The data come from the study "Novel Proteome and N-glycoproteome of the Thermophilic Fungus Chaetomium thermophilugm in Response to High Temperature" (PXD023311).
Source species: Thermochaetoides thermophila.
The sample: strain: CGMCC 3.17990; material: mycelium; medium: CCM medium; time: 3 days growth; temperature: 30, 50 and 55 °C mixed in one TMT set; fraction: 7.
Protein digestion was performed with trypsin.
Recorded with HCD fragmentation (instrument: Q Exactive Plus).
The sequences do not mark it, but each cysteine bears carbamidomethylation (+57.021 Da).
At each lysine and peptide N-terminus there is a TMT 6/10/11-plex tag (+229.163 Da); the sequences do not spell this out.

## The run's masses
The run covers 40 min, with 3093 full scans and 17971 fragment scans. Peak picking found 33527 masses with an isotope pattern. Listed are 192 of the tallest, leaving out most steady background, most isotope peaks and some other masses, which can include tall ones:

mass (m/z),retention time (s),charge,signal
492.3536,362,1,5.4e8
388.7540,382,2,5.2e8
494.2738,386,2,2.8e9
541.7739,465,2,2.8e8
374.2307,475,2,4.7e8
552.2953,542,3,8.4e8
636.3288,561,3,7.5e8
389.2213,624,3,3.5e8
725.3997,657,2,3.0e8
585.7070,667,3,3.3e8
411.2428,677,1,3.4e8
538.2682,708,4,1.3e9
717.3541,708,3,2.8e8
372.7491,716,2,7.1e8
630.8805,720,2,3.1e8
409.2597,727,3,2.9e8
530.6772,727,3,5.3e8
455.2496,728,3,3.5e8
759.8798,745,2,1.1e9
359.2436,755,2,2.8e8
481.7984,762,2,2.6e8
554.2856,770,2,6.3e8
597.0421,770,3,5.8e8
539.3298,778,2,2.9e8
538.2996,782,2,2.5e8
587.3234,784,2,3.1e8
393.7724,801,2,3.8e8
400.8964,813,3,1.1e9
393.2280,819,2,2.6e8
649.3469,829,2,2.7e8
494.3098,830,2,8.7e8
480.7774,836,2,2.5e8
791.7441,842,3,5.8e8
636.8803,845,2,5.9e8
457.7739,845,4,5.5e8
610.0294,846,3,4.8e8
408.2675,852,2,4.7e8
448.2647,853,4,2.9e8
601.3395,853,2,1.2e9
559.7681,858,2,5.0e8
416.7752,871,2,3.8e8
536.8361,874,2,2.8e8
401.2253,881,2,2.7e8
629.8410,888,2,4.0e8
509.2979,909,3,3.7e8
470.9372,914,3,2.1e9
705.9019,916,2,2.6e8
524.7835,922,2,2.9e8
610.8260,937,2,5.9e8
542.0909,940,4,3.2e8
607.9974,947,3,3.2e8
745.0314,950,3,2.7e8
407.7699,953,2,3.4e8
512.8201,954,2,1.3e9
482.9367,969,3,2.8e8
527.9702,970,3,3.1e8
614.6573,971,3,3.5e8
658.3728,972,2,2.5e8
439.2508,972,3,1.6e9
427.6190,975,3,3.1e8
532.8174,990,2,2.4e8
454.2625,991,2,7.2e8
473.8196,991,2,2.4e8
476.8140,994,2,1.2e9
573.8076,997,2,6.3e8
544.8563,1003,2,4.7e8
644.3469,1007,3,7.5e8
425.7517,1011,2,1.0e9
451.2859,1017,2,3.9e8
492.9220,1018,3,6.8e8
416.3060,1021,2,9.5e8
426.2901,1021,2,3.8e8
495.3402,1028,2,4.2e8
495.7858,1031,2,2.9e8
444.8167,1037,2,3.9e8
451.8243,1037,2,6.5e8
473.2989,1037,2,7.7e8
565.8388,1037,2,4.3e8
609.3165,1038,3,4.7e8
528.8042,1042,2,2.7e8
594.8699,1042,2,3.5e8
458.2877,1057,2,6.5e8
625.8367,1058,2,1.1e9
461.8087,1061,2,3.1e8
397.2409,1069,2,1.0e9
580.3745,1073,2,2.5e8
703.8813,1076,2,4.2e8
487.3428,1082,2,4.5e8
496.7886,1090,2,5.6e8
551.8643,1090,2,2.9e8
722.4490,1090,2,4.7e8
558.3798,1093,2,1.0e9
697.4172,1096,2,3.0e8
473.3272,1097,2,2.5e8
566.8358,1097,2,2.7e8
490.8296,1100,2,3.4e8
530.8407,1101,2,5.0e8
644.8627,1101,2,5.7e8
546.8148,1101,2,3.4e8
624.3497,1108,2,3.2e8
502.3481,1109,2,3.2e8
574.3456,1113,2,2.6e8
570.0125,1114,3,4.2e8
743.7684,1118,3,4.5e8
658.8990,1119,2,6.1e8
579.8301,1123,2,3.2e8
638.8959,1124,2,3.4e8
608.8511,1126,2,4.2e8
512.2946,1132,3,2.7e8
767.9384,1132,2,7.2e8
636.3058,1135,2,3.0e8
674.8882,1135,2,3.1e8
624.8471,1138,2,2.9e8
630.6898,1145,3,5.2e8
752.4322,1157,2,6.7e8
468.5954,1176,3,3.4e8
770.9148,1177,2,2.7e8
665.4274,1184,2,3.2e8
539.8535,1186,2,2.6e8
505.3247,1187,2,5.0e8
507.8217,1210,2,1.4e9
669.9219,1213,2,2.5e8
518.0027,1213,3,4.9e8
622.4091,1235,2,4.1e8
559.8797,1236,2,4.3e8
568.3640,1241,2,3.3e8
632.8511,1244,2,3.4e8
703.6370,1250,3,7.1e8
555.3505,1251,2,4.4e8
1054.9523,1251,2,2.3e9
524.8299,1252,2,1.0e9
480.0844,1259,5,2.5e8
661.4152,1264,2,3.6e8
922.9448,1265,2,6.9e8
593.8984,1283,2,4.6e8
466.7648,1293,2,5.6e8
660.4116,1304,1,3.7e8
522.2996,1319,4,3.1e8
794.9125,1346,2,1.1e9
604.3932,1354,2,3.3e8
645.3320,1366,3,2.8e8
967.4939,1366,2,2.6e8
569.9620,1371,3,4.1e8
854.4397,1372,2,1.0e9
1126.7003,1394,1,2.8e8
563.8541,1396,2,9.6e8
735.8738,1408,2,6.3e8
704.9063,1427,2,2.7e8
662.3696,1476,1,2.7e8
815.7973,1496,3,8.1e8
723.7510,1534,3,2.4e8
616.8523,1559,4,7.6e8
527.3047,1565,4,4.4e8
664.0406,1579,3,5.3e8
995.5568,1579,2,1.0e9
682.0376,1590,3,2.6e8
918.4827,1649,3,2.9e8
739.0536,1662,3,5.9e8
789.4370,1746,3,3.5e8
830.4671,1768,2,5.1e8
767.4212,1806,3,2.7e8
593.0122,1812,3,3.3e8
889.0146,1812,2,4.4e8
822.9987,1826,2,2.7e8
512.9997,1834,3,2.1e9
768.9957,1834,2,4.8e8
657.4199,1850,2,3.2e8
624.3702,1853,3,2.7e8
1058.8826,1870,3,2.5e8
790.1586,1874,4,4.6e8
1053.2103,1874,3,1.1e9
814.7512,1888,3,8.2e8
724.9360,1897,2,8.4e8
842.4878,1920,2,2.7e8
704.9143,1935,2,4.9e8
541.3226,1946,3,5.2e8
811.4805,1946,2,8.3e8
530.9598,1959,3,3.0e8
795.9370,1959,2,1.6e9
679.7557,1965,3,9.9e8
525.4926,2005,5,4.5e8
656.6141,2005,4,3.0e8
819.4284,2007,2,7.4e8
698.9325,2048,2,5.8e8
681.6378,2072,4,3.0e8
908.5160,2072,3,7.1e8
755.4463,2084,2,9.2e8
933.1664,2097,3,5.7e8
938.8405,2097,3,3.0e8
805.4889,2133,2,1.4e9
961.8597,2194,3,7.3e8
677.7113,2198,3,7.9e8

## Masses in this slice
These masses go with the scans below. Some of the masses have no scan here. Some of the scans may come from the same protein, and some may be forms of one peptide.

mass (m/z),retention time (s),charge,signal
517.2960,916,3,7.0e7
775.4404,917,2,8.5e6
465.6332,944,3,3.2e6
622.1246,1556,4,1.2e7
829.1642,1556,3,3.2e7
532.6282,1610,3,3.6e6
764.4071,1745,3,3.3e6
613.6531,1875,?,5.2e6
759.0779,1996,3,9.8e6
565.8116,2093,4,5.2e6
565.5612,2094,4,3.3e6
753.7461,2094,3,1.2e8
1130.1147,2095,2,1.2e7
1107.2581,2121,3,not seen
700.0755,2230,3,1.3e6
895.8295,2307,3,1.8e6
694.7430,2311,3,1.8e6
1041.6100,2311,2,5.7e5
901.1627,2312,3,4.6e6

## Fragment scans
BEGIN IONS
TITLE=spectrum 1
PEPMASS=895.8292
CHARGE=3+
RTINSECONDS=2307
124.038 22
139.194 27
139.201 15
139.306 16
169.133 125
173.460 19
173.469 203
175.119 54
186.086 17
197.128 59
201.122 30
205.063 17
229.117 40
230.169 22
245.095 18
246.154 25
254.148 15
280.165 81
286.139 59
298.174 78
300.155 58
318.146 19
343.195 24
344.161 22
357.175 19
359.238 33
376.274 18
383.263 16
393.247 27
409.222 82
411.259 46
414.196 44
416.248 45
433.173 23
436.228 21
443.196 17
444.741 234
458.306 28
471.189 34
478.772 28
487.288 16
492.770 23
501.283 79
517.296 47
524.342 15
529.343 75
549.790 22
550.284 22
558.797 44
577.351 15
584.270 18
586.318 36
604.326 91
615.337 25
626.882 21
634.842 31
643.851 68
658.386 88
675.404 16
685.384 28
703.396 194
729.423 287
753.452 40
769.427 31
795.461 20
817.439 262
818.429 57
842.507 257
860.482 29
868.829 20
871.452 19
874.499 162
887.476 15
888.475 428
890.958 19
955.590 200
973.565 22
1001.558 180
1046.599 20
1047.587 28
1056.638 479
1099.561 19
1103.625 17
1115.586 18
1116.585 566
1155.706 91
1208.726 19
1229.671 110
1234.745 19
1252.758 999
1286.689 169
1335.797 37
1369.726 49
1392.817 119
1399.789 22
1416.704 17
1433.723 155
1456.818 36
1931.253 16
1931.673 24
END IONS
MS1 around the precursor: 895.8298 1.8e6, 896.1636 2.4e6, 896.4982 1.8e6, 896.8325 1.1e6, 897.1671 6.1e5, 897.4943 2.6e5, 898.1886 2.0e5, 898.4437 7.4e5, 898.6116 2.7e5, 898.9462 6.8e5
Best candidate: WTSVNALDLGM(ox)PVTLIAEAVLAR (99%)
Source protein: 6-phosphogluconate dehydrogenase, decarboxylating (CTHT_0060270, G0SEZ8, Chaetomium thermophilum)
Peak assignments: 175.12 (y1), 246.15 (y2), 359.24 (y3), 458.31 (y4), 529.34 (y5), 658.39 (y6), 729.42 (y7), 842.51 (y8), 955.59 (y9), 1056.64 (y10), 1155.71 (y11), 1252.76 (y12), 626.88 (y12^2), 1399.79 (y13), 1456.82 (y14), 416.25 (b1), 517.30 (b2), 604.33 (b3), 703.40 (b4), 817.44 (b5), 888.48 (b6), 1001.56 (b7), 1116.59 (b8), 1229.67 (b9), 1286.69 (b10), 1433.72 (b11), 1234.75 (y12-H2O), 1335.80 (y13-CH4SO), 1392.82 (y14-CH4SO), 586.32 (b3-H2O), 685.38 (b4-H2O), 871.45 (b6-NH3), 1099.56 (b8-NH3), 1369.73 (b11-CH4SO), 1416.70 (b11-NH3), 675.40 (a4), 860.48 (a6), 973.57 (a7), 874.50 (parent-CH4SO^3), 169.13 (int PV-CO), 186.09 (int NA), 197.13 (int PV), 201.12 (int VT), 205.06 (int GM(ox)), 229.12 (int LD), 245.10 (int M(ox)P), 280.17 (int PVT-H2O), 286.14 (int DLG), 298.17 (int PVT), 300.16 (int ALD), 318.15 (int LGM(ox)), 344.16 (int M(ox)PV), 411.26 (int PVTL), 414.20 (int NALD), 433.17 (int DLGM(ox)), 524.34 (int PVTLI), 230.17 (intact tag)

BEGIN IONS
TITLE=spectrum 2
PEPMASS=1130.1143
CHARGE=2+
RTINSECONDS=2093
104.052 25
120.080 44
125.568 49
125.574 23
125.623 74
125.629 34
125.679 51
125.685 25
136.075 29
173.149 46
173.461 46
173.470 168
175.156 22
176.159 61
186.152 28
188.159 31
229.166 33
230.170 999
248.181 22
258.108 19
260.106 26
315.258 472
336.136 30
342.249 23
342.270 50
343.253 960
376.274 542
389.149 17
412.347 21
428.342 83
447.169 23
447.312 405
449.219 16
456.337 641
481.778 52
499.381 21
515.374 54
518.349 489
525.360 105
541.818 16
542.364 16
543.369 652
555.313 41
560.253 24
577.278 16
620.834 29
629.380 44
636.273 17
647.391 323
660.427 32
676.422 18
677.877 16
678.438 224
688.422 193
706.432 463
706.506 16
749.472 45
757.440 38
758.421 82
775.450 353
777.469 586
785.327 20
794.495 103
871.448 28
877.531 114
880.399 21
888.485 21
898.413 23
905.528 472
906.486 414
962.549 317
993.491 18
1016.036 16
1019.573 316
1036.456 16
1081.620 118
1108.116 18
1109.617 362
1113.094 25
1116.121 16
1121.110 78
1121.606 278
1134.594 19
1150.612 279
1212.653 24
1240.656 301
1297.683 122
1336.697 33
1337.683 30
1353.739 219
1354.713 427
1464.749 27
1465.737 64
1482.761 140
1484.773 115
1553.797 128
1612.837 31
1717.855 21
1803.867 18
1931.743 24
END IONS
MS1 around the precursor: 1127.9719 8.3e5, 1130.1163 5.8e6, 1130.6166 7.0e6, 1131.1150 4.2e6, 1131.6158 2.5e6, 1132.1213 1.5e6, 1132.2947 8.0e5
Best candidate: IISYAQGFMLMQEAAK (99%)
Source protein: 6-phosphogluconate dehydrogenase, decarboxylating (CTHT_0060270, G0SEZ8, Chaetomium thermophilum)
Peak assignments: 376.27 (y1), 447.31 (y2), 518.35 (y3), 647.39 (y4), 775.45 (y5), 906.49 (y6), 1019.57 (y7), 1150.61 (y8), 1297.68 (y9), 1354.71 (y10), 1482.76 (y11), 1553.80 (y12), 343.25 (b1), 456.34 (b2), 543.37 (b3), 706.43 (b4), 777.47 (b5), 905.53 (b6), 962.55 (b7), 1109.62 (b8), 1240.66 (b9), 1353.74 (b10), 1484.77 (b11), 1612.84 (b12), 629.38 (y4-H2O), 757.44 (y5-H2O), 758.42 (y5-NH3), 888.49 (y6-H2O), 1337.68 (y10-NH3), 1464.75 (y11-H2O), 1465.74 (y11-NH3), 525.36 (b3-H2O), 688.42 (b4-H2O), 315.26 (a1), 428.34 (a2), 515.37 (a3), 678.44 (a4), 749.47 (a5), 877.53 (a6), 1081.62 (a8), 1121.11 (parent-H2O^2), 1121.61 (parent-NH3^2), 258.11 (int QE), 260.11 (int MQ), 336.14 (int GFM), 389.15 (int MQE), 449.22 (int GFML), 104.05 (M immonium), 120.08 (F immonium), 136.08 (Y immonium), 230.17 (intact tag)

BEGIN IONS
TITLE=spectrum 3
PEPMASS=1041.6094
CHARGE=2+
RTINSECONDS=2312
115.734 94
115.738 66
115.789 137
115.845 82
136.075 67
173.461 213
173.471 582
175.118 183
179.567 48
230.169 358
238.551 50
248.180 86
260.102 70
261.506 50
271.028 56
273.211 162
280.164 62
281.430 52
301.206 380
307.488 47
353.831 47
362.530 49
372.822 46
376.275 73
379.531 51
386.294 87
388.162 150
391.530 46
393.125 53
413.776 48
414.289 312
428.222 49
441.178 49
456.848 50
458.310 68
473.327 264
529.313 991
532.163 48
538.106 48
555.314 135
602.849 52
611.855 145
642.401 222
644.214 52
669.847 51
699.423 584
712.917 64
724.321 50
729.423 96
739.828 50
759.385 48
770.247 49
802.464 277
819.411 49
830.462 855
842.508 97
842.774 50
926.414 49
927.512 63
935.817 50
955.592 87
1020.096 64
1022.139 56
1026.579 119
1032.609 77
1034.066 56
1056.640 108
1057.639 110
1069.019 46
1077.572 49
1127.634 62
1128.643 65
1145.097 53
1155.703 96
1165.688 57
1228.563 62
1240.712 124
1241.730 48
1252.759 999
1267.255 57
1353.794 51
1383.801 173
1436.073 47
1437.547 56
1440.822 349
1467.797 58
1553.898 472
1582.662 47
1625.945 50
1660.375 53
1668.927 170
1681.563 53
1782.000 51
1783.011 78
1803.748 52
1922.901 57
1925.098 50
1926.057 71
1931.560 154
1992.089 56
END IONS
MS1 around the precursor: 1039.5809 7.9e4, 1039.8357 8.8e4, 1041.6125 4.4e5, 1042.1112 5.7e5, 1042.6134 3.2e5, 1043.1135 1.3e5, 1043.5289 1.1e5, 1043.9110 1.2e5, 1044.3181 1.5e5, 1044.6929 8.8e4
Relative to scan 1, this peptide measures about 603.26 Da lighter. The peaks in common include scan 1's y1, y4, y7, y8, y9, y10, y11 and y12. Shifted by that mass: that scan's b11 to 830.46 (b6 here).
Best candidate: ALDLGMPVTLIAEAVLAR (99%)
Source protein: 6-phosphogluconate dehydrogenase, decarboxylating (CTHT_0060270, G0SEZ8, Chaetomium thermophilum)
Peak assignments: 175.12 (y1), 458.31 (y4), 729.42 (y7), 842.51 (y8), 955.59 (y9), 1056.64 (y10), 1155.70 (y11), 1252.76 (y12), 1383.80 (y13), 1440.82 (y14), 1668.93 (y16), 1782.00 (y17), 301.21 (b1), 414.29 (b2), 529.31 (b3), 642.40 (b4), 699.42 (b5), 830.46 (b6), 927.51 (b7), 1026.58 (b8), 1127.63 (b9), 1240.71 (b10), 1353.79 (b11), 273.21 (a1), 386.29 (a2), 802.46 (a6), 1032.61 (parent-H2O^2), 230.17 (intact tag), 1057.64 (y10 13C), 1128.64 (b9 13C), 1783.01 (y17 13C)

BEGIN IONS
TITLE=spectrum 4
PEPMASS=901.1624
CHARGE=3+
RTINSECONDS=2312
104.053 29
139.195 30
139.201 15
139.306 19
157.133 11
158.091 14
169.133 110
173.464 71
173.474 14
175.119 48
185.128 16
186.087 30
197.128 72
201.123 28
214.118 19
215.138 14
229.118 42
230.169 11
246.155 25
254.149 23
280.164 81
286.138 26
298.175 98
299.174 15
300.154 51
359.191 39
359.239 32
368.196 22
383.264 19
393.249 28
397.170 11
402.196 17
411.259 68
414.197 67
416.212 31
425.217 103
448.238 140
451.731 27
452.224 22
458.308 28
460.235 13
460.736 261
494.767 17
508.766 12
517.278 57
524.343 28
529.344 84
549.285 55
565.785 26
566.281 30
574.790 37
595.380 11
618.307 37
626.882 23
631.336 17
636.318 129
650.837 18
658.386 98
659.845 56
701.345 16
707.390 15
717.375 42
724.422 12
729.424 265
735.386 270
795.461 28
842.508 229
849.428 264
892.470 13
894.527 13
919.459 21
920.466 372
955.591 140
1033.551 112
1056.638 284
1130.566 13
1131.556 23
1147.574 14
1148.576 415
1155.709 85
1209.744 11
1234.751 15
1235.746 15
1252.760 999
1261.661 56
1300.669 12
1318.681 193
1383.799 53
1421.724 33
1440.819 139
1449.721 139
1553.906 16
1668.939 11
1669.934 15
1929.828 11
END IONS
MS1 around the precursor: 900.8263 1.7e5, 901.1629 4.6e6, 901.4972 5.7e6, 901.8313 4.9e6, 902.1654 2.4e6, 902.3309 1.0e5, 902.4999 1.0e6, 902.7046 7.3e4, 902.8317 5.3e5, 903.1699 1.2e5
Compared with scan 1, the neutral mass is about 16.00 Da heavier. Shared peaks include that scan's y6, y7, y8, y9, y10, y11, y12 and y12^2. Shifted by that mass: that scan's b11 to 1449.72.
Best candidate: W(diox)TSVNALDLGMPVTLIAEAVLAR (90%)
Source protein: 6-phosphogluconate dehydrogenase, decarboxylating (CTHT_0060270, G0SEZ8, Chaetomium thermophilum)
Peak assignments: 175.12 (y1), 246.16 (y2), 359.24 (y3), 458.31 (y4), 529.34 (y5), 658.39 (y6), 729.42 (y7), 842.51 (y8), 955.59 (y9), 1056.64 (y10), 1155.71 (y11), 1252.76 (y12), 626.88 (y12^2), 1383.80 (y13), 1440.82 (y14), 1553.91 (y15), 1668.94 (y16), 448.24 (b1), 549.29 (b2), 636.32 (b3), 735.39 (b4), 849.43 (b5), 920.47 (b6), 1033.55 (b7), 1148.58 (b8), 1261.66 (b9), 1318.68 (b10), 1449.72 (b11), 158.09 (y1-NH3), 1234.75 (y12-H2O), 618.31 (b3-H2O), 717.38 (b4-H2O), 1130.57 (b8-H2O), 1131.56 (b8-NH3), 1300.67 (b10-H2O), 707.39 (a4), 892.47 (a6), 1421.72 (a11), 157.13 (int AL-CO), 169.13 (int PV-CO), 185.13 (int AL), 186.09 (int NA), 197.13 (int PV), 201.12 (int VT), 214.12 (int VN), 215.14 (int TL), 229.12 (int LD), 280.16 (int PVT-H2O), 286.14 (int DLG), 298.18 (int PVT), 300.15 (int ALD), 402.20 (int TSVN), 411.26 (int PVTL), 414.20 (int NALD), 524.34 (int PVTLI), 595.38 (int PVTLIA), 104.05 (M immonium), 230.17 (intact tag), 1235.75 (y12-H2O 13C), 1669.93 (y16 13C)

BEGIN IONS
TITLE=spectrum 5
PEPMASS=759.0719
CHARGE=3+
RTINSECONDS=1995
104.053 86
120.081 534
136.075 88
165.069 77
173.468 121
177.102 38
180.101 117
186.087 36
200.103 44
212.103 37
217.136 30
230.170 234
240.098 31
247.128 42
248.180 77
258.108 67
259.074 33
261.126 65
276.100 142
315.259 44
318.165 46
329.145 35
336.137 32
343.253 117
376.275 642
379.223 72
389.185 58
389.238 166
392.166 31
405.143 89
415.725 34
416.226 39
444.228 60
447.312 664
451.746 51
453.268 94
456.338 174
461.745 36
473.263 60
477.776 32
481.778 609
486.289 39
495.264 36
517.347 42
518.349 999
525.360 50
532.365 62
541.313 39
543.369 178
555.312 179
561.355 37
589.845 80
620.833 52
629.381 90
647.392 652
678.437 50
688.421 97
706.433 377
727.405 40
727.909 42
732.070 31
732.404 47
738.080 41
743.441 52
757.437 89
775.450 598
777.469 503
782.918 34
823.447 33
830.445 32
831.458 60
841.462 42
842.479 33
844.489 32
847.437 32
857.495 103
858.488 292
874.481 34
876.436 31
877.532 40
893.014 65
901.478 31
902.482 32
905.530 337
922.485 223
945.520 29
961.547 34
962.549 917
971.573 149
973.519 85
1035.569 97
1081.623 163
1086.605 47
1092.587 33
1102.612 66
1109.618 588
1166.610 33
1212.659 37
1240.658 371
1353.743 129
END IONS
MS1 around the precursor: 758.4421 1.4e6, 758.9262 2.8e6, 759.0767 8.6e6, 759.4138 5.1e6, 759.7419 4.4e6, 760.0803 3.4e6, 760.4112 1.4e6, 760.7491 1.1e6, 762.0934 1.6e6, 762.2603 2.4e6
Compared with scan 2, the neutral mass is about 15.98 Da heavier. Shared peaks include that scan's b8, b9, b10, y1, y2, y3, y4 and y5. Moved by the same mass: scan 2's y6 to 922.49, y7 to 1035.57, y8 to 1166.61.
Best candidate: IISYAQGFMLM(ox)QEAAK (90%)
Source protein: 6-phosphogluconate dehydrogenase, decarboxylating (CTHT_0060270, G0SEZ8, Chaetomium thermophilum)
Peak assignments: 376.28 (y1), 447.31 (y2), 518.35 (y3), 647.39 (y4), 775.45 (y5), 922.49 (y6), 461.75 (y6^2), 1035.57 (y7), 1166.61 (y8), 343.25 (b1), 456.34 (b2), 543.37 (b3), 706.43 (b4), 777.47 (b5), 905.53 (b6), 962.55 (b7), 1109.62 (b8), 1240.66 (b9), 1353.74 (b10), 629.38 (y4-H2O), 757.44 (y5-H2O), 379.22 (y5-H2O^2), 858.49 (y6-CH4SO), 971.57 (y7-CH4SO), 1102.61 (y8-CH4SO), 525.36 (b3-H2O), 688.42 (b4-H2O), 945.52 (b7-NH3), 1092.59 (b8-NH3), 315.26 (a1), 678.44 (a4), 877.53 (a6), 1081.62 (a8), 1212.66 (a9), 186.09 (int QG), 200.10 (int AQ), 240.10 (int QE-H2O), 258.11 (int QE), 261.13 (int LM(ox)), 276.10 (int M(ox)Q), 329.15 (int QEA), 336.14 (int GFM), 389.19 (int LM(ox)Q), 392.17 (int MLM(ox)), 405.14 (int M(ox)QE), 104.05 (M immonium), 120.08 (F immonium), 136.08 (Y immonium), 230.17 (intact tag)

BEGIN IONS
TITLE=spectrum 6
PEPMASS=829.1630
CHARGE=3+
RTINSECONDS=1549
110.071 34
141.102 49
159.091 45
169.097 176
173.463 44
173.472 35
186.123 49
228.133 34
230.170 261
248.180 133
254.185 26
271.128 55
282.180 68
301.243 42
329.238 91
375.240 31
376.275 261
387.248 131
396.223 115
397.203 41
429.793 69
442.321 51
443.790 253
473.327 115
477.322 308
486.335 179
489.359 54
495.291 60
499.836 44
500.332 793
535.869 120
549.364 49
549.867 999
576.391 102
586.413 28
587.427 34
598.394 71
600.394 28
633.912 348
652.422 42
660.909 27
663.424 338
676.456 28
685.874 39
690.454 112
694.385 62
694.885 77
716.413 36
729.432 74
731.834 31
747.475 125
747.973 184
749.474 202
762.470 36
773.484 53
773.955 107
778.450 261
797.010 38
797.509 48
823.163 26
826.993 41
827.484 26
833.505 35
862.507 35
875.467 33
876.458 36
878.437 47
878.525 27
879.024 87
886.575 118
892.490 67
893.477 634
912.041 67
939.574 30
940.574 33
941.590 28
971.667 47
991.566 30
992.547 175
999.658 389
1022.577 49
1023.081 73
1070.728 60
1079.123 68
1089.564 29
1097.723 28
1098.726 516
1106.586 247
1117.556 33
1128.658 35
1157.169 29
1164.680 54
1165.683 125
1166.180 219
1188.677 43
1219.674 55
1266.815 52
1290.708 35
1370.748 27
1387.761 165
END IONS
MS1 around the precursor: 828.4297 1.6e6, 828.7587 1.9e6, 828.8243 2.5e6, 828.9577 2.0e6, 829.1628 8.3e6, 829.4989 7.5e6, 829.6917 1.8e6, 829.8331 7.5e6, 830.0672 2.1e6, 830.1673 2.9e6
Best candidate: KGELLVPAINVN(deam)DSVTK (98%)
Source protein: Adenosylhomocysteinase (CTHT_0031560, G0S4M7, Chaetomium thermophilum)
Peak assignments: 376.28 (y1), 477.32 (y2), 576.39 (y3), 663.42 (y4), 778.45 (y5), 893.48 (y6), 992.55 (y7), 1106.59 (y8), 1219.67 (y9), 1290.71 (y10), 1387.76 (y11), 694.39 (y11^2), 587.43 (b1), 773.48 (b3), 387.25 (b3^2), 886.58 (b4), 443.79 (b4^2), 999.66 (b5), 500.33 (b5^2), 1098.73 (b6), 549.87 (b6^2), 598.39 (b7^2), 1266.82 (b8), 633.91 (b8^2), 690.45 (b9^2), 747.48 (b10^2), 797.01 (b11^2), 912.04 (b13^2), 875.47 (y6-H2O), 1089.56 (y8-NH3), 685.87 (y11-NH3^2), 971.67 (a5), 1070.73 (a6), 823.16 (parent-H2O^3), 141.10 (int PA-CO), 169.10 (int PA), 228.13 (int IN), 282.18 (int PAI), 396.22 (int PAIN), 495.29 (int PAINV), 230.17 (intact tag), 694.89 (y11^2 13C), 747.97 (b10^2 13C), 797.51 (b11^2 13C)

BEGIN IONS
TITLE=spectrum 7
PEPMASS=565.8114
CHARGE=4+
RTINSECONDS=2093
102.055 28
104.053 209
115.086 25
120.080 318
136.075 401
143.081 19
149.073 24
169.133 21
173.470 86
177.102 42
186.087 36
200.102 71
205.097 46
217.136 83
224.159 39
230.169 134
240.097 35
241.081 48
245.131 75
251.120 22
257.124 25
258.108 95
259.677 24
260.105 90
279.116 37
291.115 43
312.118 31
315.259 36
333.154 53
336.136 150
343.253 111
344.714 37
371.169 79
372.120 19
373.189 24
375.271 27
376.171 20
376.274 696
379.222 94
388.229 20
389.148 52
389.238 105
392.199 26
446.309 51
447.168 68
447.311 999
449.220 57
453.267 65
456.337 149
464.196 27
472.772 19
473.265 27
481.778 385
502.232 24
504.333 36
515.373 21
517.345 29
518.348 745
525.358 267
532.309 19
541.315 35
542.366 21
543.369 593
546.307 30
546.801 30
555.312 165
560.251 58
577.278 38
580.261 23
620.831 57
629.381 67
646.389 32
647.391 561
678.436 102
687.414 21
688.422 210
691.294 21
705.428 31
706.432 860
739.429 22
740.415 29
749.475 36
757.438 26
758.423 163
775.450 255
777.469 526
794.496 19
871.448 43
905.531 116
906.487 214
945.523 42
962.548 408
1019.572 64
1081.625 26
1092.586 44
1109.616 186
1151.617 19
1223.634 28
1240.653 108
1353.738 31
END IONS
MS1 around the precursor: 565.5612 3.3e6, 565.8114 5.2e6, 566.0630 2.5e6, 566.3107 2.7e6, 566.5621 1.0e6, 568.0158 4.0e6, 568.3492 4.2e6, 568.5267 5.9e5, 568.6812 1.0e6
Best candidate: IISYAQGFMLMQEAAK via the M+1 peak (99%)
Source protein: 6-phosphogluconate dehydrogenase, decarboxylating (CTHT_0060270, G0SEZ8, Chaetomium thermophilum)
Peak assignments: 376.27 (y1), 447.31 (y2), 224.16 (y2^2), 518.35 (y3), 259.68 (y3^2), 647.39 (y4), 775.45 (y5), 388.23 (y5^2), 906.49 (y6), 1019.57 (y7), 343.25 (b1), 456.34 (b2), 543.37 (b3), 706.43 (b4), 777.47 (b5), 905.53 (b6), 962.55 (b7), 1109.62 (b8), 1240.65 (b9), 1353.74 (b10), 629.38 (y4-H2O), 757.44 (y5-H2O), 758.42 (y5-NH3), 379.22 (y5-H2O^2), 525.36 (b3-H2O), 688.42 (b4-H2O), 945.52 (b7-NH3), 1092.59 (b8-NH3), 1223.63 (b9-NH3), 315.26 (a1), 515.37 (a3), 678.44 (a4), 749.48 (a5), 1081.63 (a8), 115.09 (int AA-CO), 143.08 (int AA), 177.10 (int GF-CO), 186.09 (int QG), 200.10 (int AQ), 205.10 (int GF), 217.14 (int ML-CO), 240.10 (int QE-H2O), 245.13 (int ML), 251.12 (int FM-CO), 257.12 (int AQG), 258.11 (int QE), 260.11 (int MQ), 279.12 (int FM), 333.15 (int QGF), 336.14 (int GFM), 373.19 (int LMQ), 376.17 (int MLM), 389.15 (int MQE), 392.20 (int FML), 449.22 (int GFML), 464.20 (int QGFM), 502.23 (int LMQE), 102.06 (E immonium), 104.05 (M immonium), 120.08 (F immonium), 136.08 (Y immonium), 230.17 (intact tag)

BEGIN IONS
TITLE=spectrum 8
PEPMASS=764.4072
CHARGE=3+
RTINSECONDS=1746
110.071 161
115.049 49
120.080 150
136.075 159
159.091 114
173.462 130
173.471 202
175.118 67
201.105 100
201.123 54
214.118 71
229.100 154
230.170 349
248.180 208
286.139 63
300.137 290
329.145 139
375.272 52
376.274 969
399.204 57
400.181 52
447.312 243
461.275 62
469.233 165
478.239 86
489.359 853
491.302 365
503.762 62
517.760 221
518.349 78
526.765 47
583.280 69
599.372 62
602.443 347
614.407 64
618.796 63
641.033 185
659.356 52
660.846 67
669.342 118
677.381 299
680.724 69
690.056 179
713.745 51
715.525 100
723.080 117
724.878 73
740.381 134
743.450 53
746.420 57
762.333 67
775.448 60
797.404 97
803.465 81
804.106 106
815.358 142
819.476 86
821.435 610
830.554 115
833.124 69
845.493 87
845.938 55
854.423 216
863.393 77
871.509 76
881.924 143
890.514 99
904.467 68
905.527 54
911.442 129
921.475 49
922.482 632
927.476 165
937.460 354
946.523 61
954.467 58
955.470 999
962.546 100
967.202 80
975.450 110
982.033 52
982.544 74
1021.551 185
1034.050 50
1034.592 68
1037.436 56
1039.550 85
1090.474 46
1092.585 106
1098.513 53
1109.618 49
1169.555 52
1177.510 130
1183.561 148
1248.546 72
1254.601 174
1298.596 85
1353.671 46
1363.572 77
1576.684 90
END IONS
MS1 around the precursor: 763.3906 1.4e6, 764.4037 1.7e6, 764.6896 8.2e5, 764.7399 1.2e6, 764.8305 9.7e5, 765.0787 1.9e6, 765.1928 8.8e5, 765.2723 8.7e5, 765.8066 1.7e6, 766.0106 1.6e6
Compared with scan 5, the neutral mass is about 16.01 Da heavier. Shared peaks include scan 5's b6, b7, b8, y1, y2, y3, y5 and y6.
Best candidate: IISYAQGFM(ox)LM(ox)QEAAK (98%)
Source protein: 6-phosphogluconate dehydrogenase, decarboxylating (CTHT_0060270, G0SEZ8, Chaetomium thermophilum)
Peak assignments: 376.27 (y1), 447.31 (y2), 518.35 (y3), 775.45 (y5), 922.48 (y6), 905.53 (b6), 962.55 (b7), 1109.62 (b8), 904.47 (y6-H2O), 1092.59 (b8-NH3), 120.08 (F immonium), 136.08 (Y immonium), 230.17 (intact tag)

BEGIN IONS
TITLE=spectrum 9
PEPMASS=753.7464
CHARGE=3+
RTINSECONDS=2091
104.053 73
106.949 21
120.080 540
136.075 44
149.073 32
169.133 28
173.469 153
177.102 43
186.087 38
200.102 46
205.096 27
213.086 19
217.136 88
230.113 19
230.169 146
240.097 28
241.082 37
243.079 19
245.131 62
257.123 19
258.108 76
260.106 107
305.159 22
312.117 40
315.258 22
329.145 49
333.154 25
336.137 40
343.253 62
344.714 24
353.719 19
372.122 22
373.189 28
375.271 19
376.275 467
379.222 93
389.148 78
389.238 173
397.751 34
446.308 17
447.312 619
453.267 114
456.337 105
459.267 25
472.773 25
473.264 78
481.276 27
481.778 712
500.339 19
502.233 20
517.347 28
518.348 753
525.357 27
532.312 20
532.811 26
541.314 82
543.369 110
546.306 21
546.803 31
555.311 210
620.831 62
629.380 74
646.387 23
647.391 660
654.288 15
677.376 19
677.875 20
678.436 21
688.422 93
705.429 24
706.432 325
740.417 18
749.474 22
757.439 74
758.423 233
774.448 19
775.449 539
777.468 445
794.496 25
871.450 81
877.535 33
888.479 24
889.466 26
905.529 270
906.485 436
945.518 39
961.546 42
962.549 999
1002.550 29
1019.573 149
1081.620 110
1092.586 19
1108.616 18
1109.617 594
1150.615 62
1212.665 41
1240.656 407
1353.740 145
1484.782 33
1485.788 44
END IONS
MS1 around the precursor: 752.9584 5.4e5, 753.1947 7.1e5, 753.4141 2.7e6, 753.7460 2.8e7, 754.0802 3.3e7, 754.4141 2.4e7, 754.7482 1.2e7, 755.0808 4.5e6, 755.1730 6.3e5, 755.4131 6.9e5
Same neutral mass as scan 2, at another charge and at about the same time. Recurring here: that scan's y1, y2, y3, y4, y5, y6, y7 and y8.
Best candidate: IISYAQGFMLMQEAAK (99%)
Source protein: 6-phosphogluconate dehydrogenase, decarboxylating (CTHT_0060270, G0SEZ8, Chaetomium thermophilum)
Peak assignments: 376.28 (y1), 447.31 (y2), 518.35 (y3), 647.39 (y4), 775.45 (y5), 906.49 (y6), 1019.57 (y7), 1150.62 (y8), 343.25 (b1), 456.34 (b2), 543.37 (b3), 706.43 (b4), 777.47 (b5), 905.53 (b6), 962.55 (b7), 1109.62 (b8), 1240.66 (b9), 1353.74 (b10), 1484.78 (b11), 500.34 (y3-H2O), 629.38 (y4-H2O), 757.44 (y5-H2O), 758.42 (y5-NH3), 379.22 (y5-H2O^2), 888.48 (y6-H2O), 889.47 (y6-NH3), 1002.55 (y7-NH3), 525.36 (b3-H2O), 688.42 (b4-H2O), 945.52 (b7-NH3), 1092.59 (b8-NH3), 315.26 (a1), 678.44 (a4), 749.47 (a5), 877.54 (a6), 1081.62 (a8), 1212.67 (a9), 177.10 (int GF-CO), 186.09 (int QG), 200.10 (int AQ), 205.10 (int GF), 217.14 (int ML-CO), 230.11 (int QE-CO), 240.10 (int QE-H2O), 245.13 (int ML), 257.12 (int AQG), 258.11 (int QE), 260.11 (int MQ), 329.15 (int QEA), 333.15 (int QGF), 336.14 (int GFM), 373.19 (int LMQ), 389.15 (int MQE), 502.23 (int LMQE), 104.05 (M immonium), 120.08 (F immonium), 136.08 (Y immonium), 230.17 (intact tag), 1485.79 (b11 13C)

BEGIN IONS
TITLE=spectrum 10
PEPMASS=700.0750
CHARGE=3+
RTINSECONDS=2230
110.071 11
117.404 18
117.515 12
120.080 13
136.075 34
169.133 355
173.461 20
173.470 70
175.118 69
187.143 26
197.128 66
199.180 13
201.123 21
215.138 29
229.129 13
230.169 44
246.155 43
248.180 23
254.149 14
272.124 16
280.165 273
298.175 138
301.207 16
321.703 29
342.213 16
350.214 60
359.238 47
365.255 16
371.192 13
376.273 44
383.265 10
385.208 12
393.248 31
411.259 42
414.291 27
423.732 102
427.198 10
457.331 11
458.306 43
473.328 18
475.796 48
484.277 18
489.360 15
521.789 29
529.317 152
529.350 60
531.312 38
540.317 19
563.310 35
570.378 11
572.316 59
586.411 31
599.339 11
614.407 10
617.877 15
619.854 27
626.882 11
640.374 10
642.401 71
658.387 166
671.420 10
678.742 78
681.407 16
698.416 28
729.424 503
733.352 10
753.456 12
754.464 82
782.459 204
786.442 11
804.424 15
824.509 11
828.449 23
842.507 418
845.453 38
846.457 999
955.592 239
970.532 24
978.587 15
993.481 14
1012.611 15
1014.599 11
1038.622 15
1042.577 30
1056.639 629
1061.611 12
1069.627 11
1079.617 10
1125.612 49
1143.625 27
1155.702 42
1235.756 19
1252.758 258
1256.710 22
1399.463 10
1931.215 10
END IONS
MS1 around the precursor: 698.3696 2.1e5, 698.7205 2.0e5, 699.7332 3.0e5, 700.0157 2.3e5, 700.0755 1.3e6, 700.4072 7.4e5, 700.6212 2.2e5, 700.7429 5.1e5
Relative to scan 3, this peptide measures about 16.00 Da heavier. Shared peaks include that scan's y1, y4, y7, y8, y9, y10, y11 and y12. Shifted by that mass: scan 3's b6 to 846.46, b8 to 1042.58, b9 to 1143.63, b10 to 1256.71.
Best candidate: ALDLGM(ox)PVTLIAEAVLAR (99%)
Source protein: 6-phosphogluconate dehydrogenase, decarboxylating (CTHT_0060270, G0SEZ8, Chaetomium thermophilum)
Peak assignments: 175.12 (y1), 246.16 (y2), 359.24 (y3), 458.31 (y4), 658.39 (y6), 729.42 (y7), 842.51 (y8), 955.59 (y9), 1056.64 (y10), 1155.70 (y11), 1252.76 (y12), 626.88 (y12^2), 301.21 (b1), 414.29 (b2), 529.32 (b3), 642.40 (b4), 846.46 (b6), 1042.58 (b8), 1143.63 (b9), 1256.71 (b10), 229.13 (y2-NH3), 342.21 (y3-NH3), 640.37 (y6-H2O), 1038.62 (y10-H2O), 617.88 (y12-H2O^2), 681.41 (b5-H2O), 782.46 (b6-CH4SO), 828.45 (b6-H2O), 1125.61 (b9-H2O), 614.41 (a4), 678.74 (parent-CH4SO^3), 169.13 (int PV-CO), 187.14 (int TL-CO), 197.13 (int PV), 201.12 (int VT), 215.14 (int TL), 272.12 (int AEA), 280.17 (int PVT-H2O), 298.18 (int PVT), 371.19 (int AEAV), 385.21 (int IAEA), 411.26 (int PVTL), 230.17 (intact tag)

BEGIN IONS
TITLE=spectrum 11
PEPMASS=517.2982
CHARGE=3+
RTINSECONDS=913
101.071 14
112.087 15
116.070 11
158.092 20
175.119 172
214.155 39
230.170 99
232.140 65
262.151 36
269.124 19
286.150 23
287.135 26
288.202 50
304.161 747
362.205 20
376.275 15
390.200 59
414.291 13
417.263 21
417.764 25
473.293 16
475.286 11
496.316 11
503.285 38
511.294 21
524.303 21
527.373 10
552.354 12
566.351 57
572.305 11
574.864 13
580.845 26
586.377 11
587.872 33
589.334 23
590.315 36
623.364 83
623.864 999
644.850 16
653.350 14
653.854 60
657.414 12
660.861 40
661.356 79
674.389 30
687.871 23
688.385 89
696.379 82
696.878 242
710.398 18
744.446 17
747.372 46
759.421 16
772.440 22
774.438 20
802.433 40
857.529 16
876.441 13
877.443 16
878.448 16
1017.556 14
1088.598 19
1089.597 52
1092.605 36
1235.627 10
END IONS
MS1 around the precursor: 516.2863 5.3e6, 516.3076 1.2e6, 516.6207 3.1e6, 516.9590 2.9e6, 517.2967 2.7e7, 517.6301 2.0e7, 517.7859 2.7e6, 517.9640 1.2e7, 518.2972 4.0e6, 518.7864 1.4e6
Best candidate: CLSAIKDER (99%)
Source protein: 6-phosphogluconate dehydrogenase, decarboxylating (CTHT_0060270, G0SEZ8, Chaetomium thermophilum)
Peak assignments: 175.12 (y1), 304.16 (y2), 524.30 (y7^2), 580.85 (y8^2), 390.20 (b1), 503.29 (b2), 590.32 (b3), 661.36 (b4), 774.44 (b5), 566.35 (b6^2), 623.86 (b7^2), 688.39 (b8^2), 158.09 (y1-NH3), 286.15 (y2-H2O), 287.14 (y2-NH3), 759.42 (y4-NH3), 572.31 (b3-H2O), 362.21 (a1), 475.29 (a2), 511.29 (parent-H2O^3), 473.29 (int KD), 586.38 (int IKD), 657.41 (int AIKD), 112.09 (R-NH3 immonium), 230.17 (intact tag)

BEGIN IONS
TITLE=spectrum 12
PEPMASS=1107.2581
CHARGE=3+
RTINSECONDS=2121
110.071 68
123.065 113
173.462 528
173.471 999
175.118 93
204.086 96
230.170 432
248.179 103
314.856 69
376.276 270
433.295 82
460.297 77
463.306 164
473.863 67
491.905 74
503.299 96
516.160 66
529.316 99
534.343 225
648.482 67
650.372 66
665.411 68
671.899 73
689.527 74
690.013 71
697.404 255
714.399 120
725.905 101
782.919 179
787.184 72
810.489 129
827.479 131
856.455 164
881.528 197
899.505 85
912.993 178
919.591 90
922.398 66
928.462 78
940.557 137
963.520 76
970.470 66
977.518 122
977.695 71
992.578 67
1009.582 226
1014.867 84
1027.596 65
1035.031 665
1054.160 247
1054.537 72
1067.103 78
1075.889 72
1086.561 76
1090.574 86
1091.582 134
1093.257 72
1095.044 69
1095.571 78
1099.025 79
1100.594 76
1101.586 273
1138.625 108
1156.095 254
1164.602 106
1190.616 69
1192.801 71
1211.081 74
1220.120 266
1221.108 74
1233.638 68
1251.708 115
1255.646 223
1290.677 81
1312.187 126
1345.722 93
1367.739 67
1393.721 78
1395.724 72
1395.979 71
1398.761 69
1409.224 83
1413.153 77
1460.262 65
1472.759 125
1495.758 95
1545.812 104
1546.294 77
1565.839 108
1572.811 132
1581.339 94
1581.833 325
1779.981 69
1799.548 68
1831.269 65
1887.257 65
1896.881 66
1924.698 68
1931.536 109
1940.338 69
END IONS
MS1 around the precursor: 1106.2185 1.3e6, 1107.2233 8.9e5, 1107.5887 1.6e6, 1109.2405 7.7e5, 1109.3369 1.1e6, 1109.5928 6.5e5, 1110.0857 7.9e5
Best candidate: ATTFEGNKEQFLEDLEQALYASK (99%)
Source protein: 6-phosphogluconate dehydrogenase, decarboxylating (CTHT_0060270, G0SEZ8, Chaetomium thermophilum)
Peak assignments: 376.28 (y1), 463.31 (y2), 534.34 (y3), 697.40 (y4), 810.49 (y5), 881.53 (y6), 1009.58 (y7), 1138.63 (y8), 1251.71 (y9), 1495.76 (y11), 1409.22 (y20^2), 503.30 (b3), 650.37 (b4), 782.92 (b10^2), 856.46 (b11^2), 912.99 (b12^2), 977.52 (b13^2), 1035.03 (b14^2), 1091.58 (b15^2), 1156.10 (b16^2), 1220.12 (b17^2), 1255.65 (b18^2), 1312.19 (b19^2), 1393.72 (b20^2), 1472.76 (b22^2), 1101.59 (parent-NH3^3), 230.17 (intact tag)

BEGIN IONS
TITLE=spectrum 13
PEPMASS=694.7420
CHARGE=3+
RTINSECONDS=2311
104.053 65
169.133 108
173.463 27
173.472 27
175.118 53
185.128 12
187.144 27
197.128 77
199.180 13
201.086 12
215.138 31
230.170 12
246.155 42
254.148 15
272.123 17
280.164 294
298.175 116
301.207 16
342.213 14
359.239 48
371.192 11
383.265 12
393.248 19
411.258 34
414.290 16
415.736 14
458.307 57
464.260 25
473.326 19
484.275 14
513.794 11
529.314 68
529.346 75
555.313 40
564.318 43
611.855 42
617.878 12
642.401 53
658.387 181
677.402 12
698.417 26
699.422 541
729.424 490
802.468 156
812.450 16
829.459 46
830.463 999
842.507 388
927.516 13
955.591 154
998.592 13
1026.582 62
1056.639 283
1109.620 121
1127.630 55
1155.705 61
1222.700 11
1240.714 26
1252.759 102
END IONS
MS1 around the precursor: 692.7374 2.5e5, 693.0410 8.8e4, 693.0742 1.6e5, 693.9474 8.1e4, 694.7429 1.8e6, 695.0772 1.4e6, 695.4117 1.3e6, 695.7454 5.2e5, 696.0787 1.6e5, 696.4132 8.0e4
The same neutral mass as scan 3, in a different charge state and at about the same time. Shared peaks include scan 3's y1, y4, y7, y8, y9, y10, y11 and y12.
Best candidate: ALDLGMPVTLIAEAVLAR (99%)
Source protein: 6-phosphogluconate dehydrogenase, decarboxylating (CTHT_0060270, G0SEZ8, Chaetomium thermophilum)
Peak assignments: 175.12 (y1), 246.16 (y2), 359.24 (y3), 458.31 (y4), 529.35 (y5), 658.39 (y6), 729.42 (y7), 842.51 (y8), 955.59 (y9), 1056.64 (y10), 1155.71 (y11), 1252.76 (y12), 301.21 (b1), 414.29 (b2), 529.31 (b3), 642.40 (b4), 699.42 (b5), 830.46 (b6), 927.52 (b7), 1026.58 (b8), 1127.63 (b9), 1240.71 (b10), 342.21 (y3-NH3), 617.88 (y12-H2O^2), 812.45 (b6-H2O), 1109.62 (b9-H2O), 1222.70 (b10-H2O), 802.47 (a6), 998.59 (a8), 169.13 (int PV-CO), 185.13 (int IA), 187.14 (int TL-CO), 197.13 (int PV), 201.09 (int AE), 215.14 (int TL), 272.12 (int AEA), 280.16 (int PVT-H2O), 298.18 (int PVT), 371.19 (int AEAV), 411.26 (int PVTL), 104.05 (M immonium), 230.17 (intact tag)

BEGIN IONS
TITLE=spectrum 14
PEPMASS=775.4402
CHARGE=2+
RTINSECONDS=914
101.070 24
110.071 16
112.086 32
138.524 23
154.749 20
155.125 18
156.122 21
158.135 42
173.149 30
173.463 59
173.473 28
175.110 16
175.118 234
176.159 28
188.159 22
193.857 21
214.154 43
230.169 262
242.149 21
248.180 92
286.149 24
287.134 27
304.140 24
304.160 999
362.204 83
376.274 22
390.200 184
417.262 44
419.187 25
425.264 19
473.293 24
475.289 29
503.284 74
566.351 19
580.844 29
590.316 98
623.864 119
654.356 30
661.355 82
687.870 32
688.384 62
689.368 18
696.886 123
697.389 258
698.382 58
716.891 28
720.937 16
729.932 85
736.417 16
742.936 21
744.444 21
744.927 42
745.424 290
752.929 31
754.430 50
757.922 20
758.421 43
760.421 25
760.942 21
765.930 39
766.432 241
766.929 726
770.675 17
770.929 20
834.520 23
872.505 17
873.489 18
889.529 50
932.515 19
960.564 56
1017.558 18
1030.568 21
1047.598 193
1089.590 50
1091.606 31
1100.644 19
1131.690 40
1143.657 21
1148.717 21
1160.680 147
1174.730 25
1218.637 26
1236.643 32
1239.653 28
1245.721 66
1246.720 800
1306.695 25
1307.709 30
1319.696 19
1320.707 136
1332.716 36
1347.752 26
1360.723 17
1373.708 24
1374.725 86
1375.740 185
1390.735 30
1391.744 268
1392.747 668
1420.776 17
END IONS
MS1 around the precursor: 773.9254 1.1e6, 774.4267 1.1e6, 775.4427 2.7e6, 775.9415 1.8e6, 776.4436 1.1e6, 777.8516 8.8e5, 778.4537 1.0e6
The same neutral mass as scan 11, at another charge and at about the same time. The peaks in common include that scan's b3, b4, b6^2, b7^2, b8^2, y1, y2 and y8^2.
Best candidate: CLSAIKDER (99%)
Source protein: 6-phosphogluconate dehydrogenase, decarboxylating (CTHT_0060270, G0SEZ8, Chaetomium thermophilum)
Peak assignments: 175.12 (y1), 304.16 (y2), 419.19 (y3), 889.53 (y5), 960.56 (y6), 1047.60 (y7), 1160.68 (y8), 580.84 (y8^2), 390.20 (b1), 503.28 (b2), 590.32 (b3), 661.36 (b4), 1131.69 (b6), 566.35 (b6^2), 1246.72 (b7), 623.86 (b7^2), 688.38 (b8^2), 286.15 (y2-H2O), 287.13 (y2-NH3), 872.51 (y5-NH3), 1030.57 (y7-NH3), 1143.66 (y8-NH3), 362.20 (a1), 475.29 (a2), 766.43 (parent-H2O^2), 766.93 (parent-NH3^2), 473.29 (int KD), 112.09 (R-NH3 immonium), 230.17 (intact tag)

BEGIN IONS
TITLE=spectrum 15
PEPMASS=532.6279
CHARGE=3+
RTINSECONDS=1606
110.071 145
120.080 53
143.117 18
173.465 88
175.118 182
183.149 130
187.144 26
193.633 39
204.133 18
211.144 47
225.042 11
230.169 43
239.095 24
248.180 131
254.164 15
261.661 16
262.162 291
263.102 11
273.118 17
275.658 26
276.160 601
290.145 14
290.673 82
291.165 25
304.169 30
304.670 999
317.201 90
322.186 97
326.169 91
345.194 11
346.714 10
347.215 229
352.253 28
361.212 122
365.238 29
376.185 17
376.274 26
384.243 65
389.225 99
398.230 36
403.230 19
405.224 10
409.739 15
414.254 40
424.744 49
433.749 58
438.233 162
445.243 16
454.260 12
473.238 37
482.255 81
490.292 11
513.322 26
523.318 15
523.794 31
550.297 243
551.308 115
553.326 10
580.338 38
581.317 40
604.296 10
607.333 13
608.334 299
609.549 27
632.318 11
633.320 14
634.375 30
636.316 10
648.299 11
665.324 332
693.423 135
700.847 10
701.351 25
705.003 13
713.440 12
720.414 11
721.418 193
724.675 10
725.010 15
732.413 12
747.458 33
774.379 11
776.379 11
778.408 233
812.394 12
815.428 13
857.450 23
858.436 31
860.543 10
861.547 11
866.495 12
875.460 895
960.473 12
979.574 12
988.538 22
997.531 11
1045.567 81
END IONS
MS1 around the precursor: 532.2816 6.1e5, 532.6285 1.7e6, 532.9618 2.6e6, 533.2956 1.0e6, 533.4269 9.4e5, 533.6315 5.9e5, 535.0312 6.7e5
Best candidate: SPHGLPLDFLDR (99%)
Source protein: RuvB-like helicase (CTHT_0006170, G0RYC2, Chaetomium thermophilum)
Peak assignments: 175.12 (y1), 290.15 (y2), 403.23 (y3), 550.30 (y4), 665.32 (y5), 778.41 (y6), 875.46 (y7), 438.23 (y7^2), 988.54 (y8), 1045.57 (y9), 317.20 (b1), 414.25 (b2), 551.31 (b3), 276.16 (b3^2), 608.33 (b4), 304.67 (b4^2), 721.42 (b5), 361.21 (b5^2), 409.74 (b6^2), 523.79 (b8^2), 273.12 (y2-NH3), 648.30 (y5-NH3), 857.45 (y7-H2O), 858.44 (y7-NH3), 523.32 (a3), 580.34 (a4), 693.42 (a5), 183.15 (int LP-CO), 211.14 (int LP), 263.10 (int DF), 326.17 (int PLD), 376.19 (int LDF), 405.22 (int PHGL), 473.24 (int PLDF), 701.35 (int PLDFLD), 110.07 (H immonium), 120.08 (F immonium), 230.17 (intact tag)

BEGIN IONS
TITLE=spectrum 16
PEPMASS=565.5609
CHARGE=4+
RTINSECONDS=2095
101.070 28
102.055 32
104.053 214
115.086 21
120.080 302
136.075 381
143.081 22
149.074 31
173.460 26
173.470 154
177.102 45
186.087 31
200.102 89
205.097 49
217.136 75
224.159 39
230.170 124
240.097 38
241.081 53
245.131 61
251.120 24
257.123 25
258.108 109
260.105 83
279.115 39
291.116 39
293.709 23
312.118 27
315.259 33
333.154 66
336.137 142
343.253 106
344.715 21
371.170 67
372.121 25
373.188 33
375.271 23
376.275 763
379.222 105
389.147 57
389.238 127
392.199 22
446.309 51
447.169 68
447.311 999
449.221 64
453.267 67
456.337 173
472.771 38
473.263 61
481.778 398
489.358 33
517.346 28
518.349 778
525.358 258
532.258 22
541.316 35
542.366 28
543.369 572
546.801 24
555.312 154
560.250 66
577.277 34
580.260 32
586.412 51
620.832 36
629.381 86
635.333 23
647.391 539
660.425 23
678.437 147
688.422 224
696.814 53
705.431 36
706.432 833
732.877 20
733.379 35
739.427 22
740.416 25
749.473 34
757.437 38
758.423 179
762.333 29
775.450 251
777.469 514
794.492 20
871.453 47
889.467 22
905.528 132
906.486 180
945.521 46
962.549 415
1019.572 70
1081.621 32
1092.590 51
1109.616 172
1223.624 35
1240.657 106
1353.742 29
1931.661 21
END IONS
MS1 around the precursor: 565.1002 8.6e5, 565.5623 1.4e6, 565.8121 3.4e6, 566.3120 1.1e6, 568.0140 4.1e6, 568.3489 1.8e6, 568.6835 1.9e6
Same neutral mass as scan 2, at another charge and at about the same time. Shared peaks include scan 2's b10, y1, y2, y3, y4, y5, y6 and y7.
Best candidate: IISYAQGFMLMQEAAK (99%)
Source protein: 6-phosphogluconate dehydrogenase, decarboxylating (CTHT_0060270, G0SEZ8, Chaetomium thermophilum)
Peak assignments: 376.28 (y1), 447.31 (y2), 224.16 (y2^2), 518.35 (y3), 647.39 (y4), 775.45 (y5), 906.49 (y6), 1019.57 (y7), 343.25 (b1), 456.34 (b2), 543.37 (b3), 706.43 (b4), 777.47 (b5), 905.53 (b6), 962.55 (b7), 1109.62 (b8), 1240.66 (b9), 1353.74 (b10), 629.38 (y4-H2O), 757.44 (y5-H2O), 758.42 (y5-NH3), 379.22 (y5-H2O^2), 889.47 (y6-NH3), 732.88 (y11-H2O^2), 525.36 (b3-H2O), 688.42 (b4-H2O), 945.52 (b7-NH3), 1092.59 (b8-NH3), 1223.62 (b9-NH3), 315.26 (a1), 678.44 (a4), 749.47 (a5), 1081.62 (a8), 115.09 (int AA-CO), 143.08 (int AA), 177.10 (int GF-CO), 186.09 (int QG), 200.10 (int AQ), 205.10 (int GF), 217.14 (int ML-CO), 240.10 (int QE-H2O), 245.13 (int ML), 251.12 (int FM-CO), 257.12 (int AQG), 258.11 (int QE), 260.11 (int MQ), 279.12 (int FM), 333.15 (int QGF), 336.14 (int GFM), 373.19 (int LMQ), 389.15 (int MQE), 392.20 (int FML), 449.22 (int GFML), 101.07 (Q immonium), 102.06 (E immonium), 104.05 (M immonium), 120.08 (F immonium), 136.08 (Y immonium), 230.17 (intact tag), 733.38 (y11-H2O^2 13C)

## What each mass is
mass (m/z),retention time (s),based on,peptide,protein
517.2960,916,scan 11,CLSAIKDER,"6-phosphogluconate dehydrogenase, decarboxylating (G0SEZ8)"
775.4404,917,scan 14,CLSAIKDER,"6-phosphogluconate dehydrogenase, decarboxylating (G0SEZ8)"
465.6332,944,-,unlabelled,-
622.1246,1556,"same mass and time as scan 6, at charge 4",KGELLVPAINVN(deam)DSVTK,Adenosylhomocysteinase (G0S4M7)
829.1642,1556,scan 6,KGELLVPAINVN(deam)DSVTK,Adenosylhomocysteinase (G0S4M7)
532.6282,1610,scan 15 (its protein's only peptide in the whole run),SPHGLPLDFLDR,RuvB-like helicase (G0RYC2) (rests on one peptide)
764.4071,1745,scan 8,IISYAQGFM(ox)LM(ox)QEAAK,"6-phosphogluconate dehydrogenase, decarboxylating (G0SEZ8)"
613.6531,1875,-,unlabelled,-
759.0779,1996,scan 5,IISYAQGFMLM(ox)QEAAK,"6-phosphogluconate dehydrogenase, decarboxylating (G0SEZ8)"
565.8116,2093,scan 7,IISYAQGFMLMQEAAK via the M+1 peak,"6-phosphogluconate dehydrogenase, decarboxylating (G0SEZ8)"
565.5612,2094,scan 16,IISYAQGFMLMQEAAK,"6-phosphogluconate dehydrogenase, decarboxylating (G0SEZ8)"
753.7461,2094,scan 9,IISYAQGFMLMQEAAK,"6-phosphogluconate dehydrogenase, decarboxylating (G0SEZ8)"
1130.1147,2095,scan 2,IISYAQGFMLMQEAAK,"6-phosphogluconate dehydrogenase, decarboxylating (G0SEZ8)"
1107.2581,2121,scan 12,ATTFEGNKEQFLEDLEQALYASK,"6-phosphogluconate dehydrogenase, decarboxylating (G0SEZ8)"
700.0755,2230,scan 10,ALDLGM(ox)PVTLIAEAVLAR,"6-phosphogluconate dehydrogenase, decarboxylating (G0SEZ8)"
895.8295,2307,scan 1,WTSVNALDLGM(ox)PVTLIAEAVLAR,"6-phosphogluconate dehydrogenase, decarboxylating (G0SEZ8)"
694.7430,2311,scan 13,ALDLGMPVTLIAEAVLAR,"6-phosphogluconate dehydrogenase, decarboxylating (G0SEZ8)"
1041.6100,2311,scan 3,ALDLGMPVTLIAEAVLAR,"6-phosphogluconate dehydrogenase, decarboxylating (G0SEZ8)"
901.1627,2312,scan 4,W(diox)TSVNALDLGMPVTLIAEAVLAR,"6-phosphogluconate dehydrogenase, decarboxylating (G0SEZ8)"

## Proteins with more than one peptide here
- Scans 1, 2, 3, 4, 5, 7, 8, 9, 10, 11, 12, 13, 14 and 16: 5 peptides of 6-phosphogluconate dehydrogenase, decarboxylating (CTHT_0060270, G0SEZ8, Chaetomium thermophilum). These scans cover residues 303-334 and 347-385 of its 528 residues.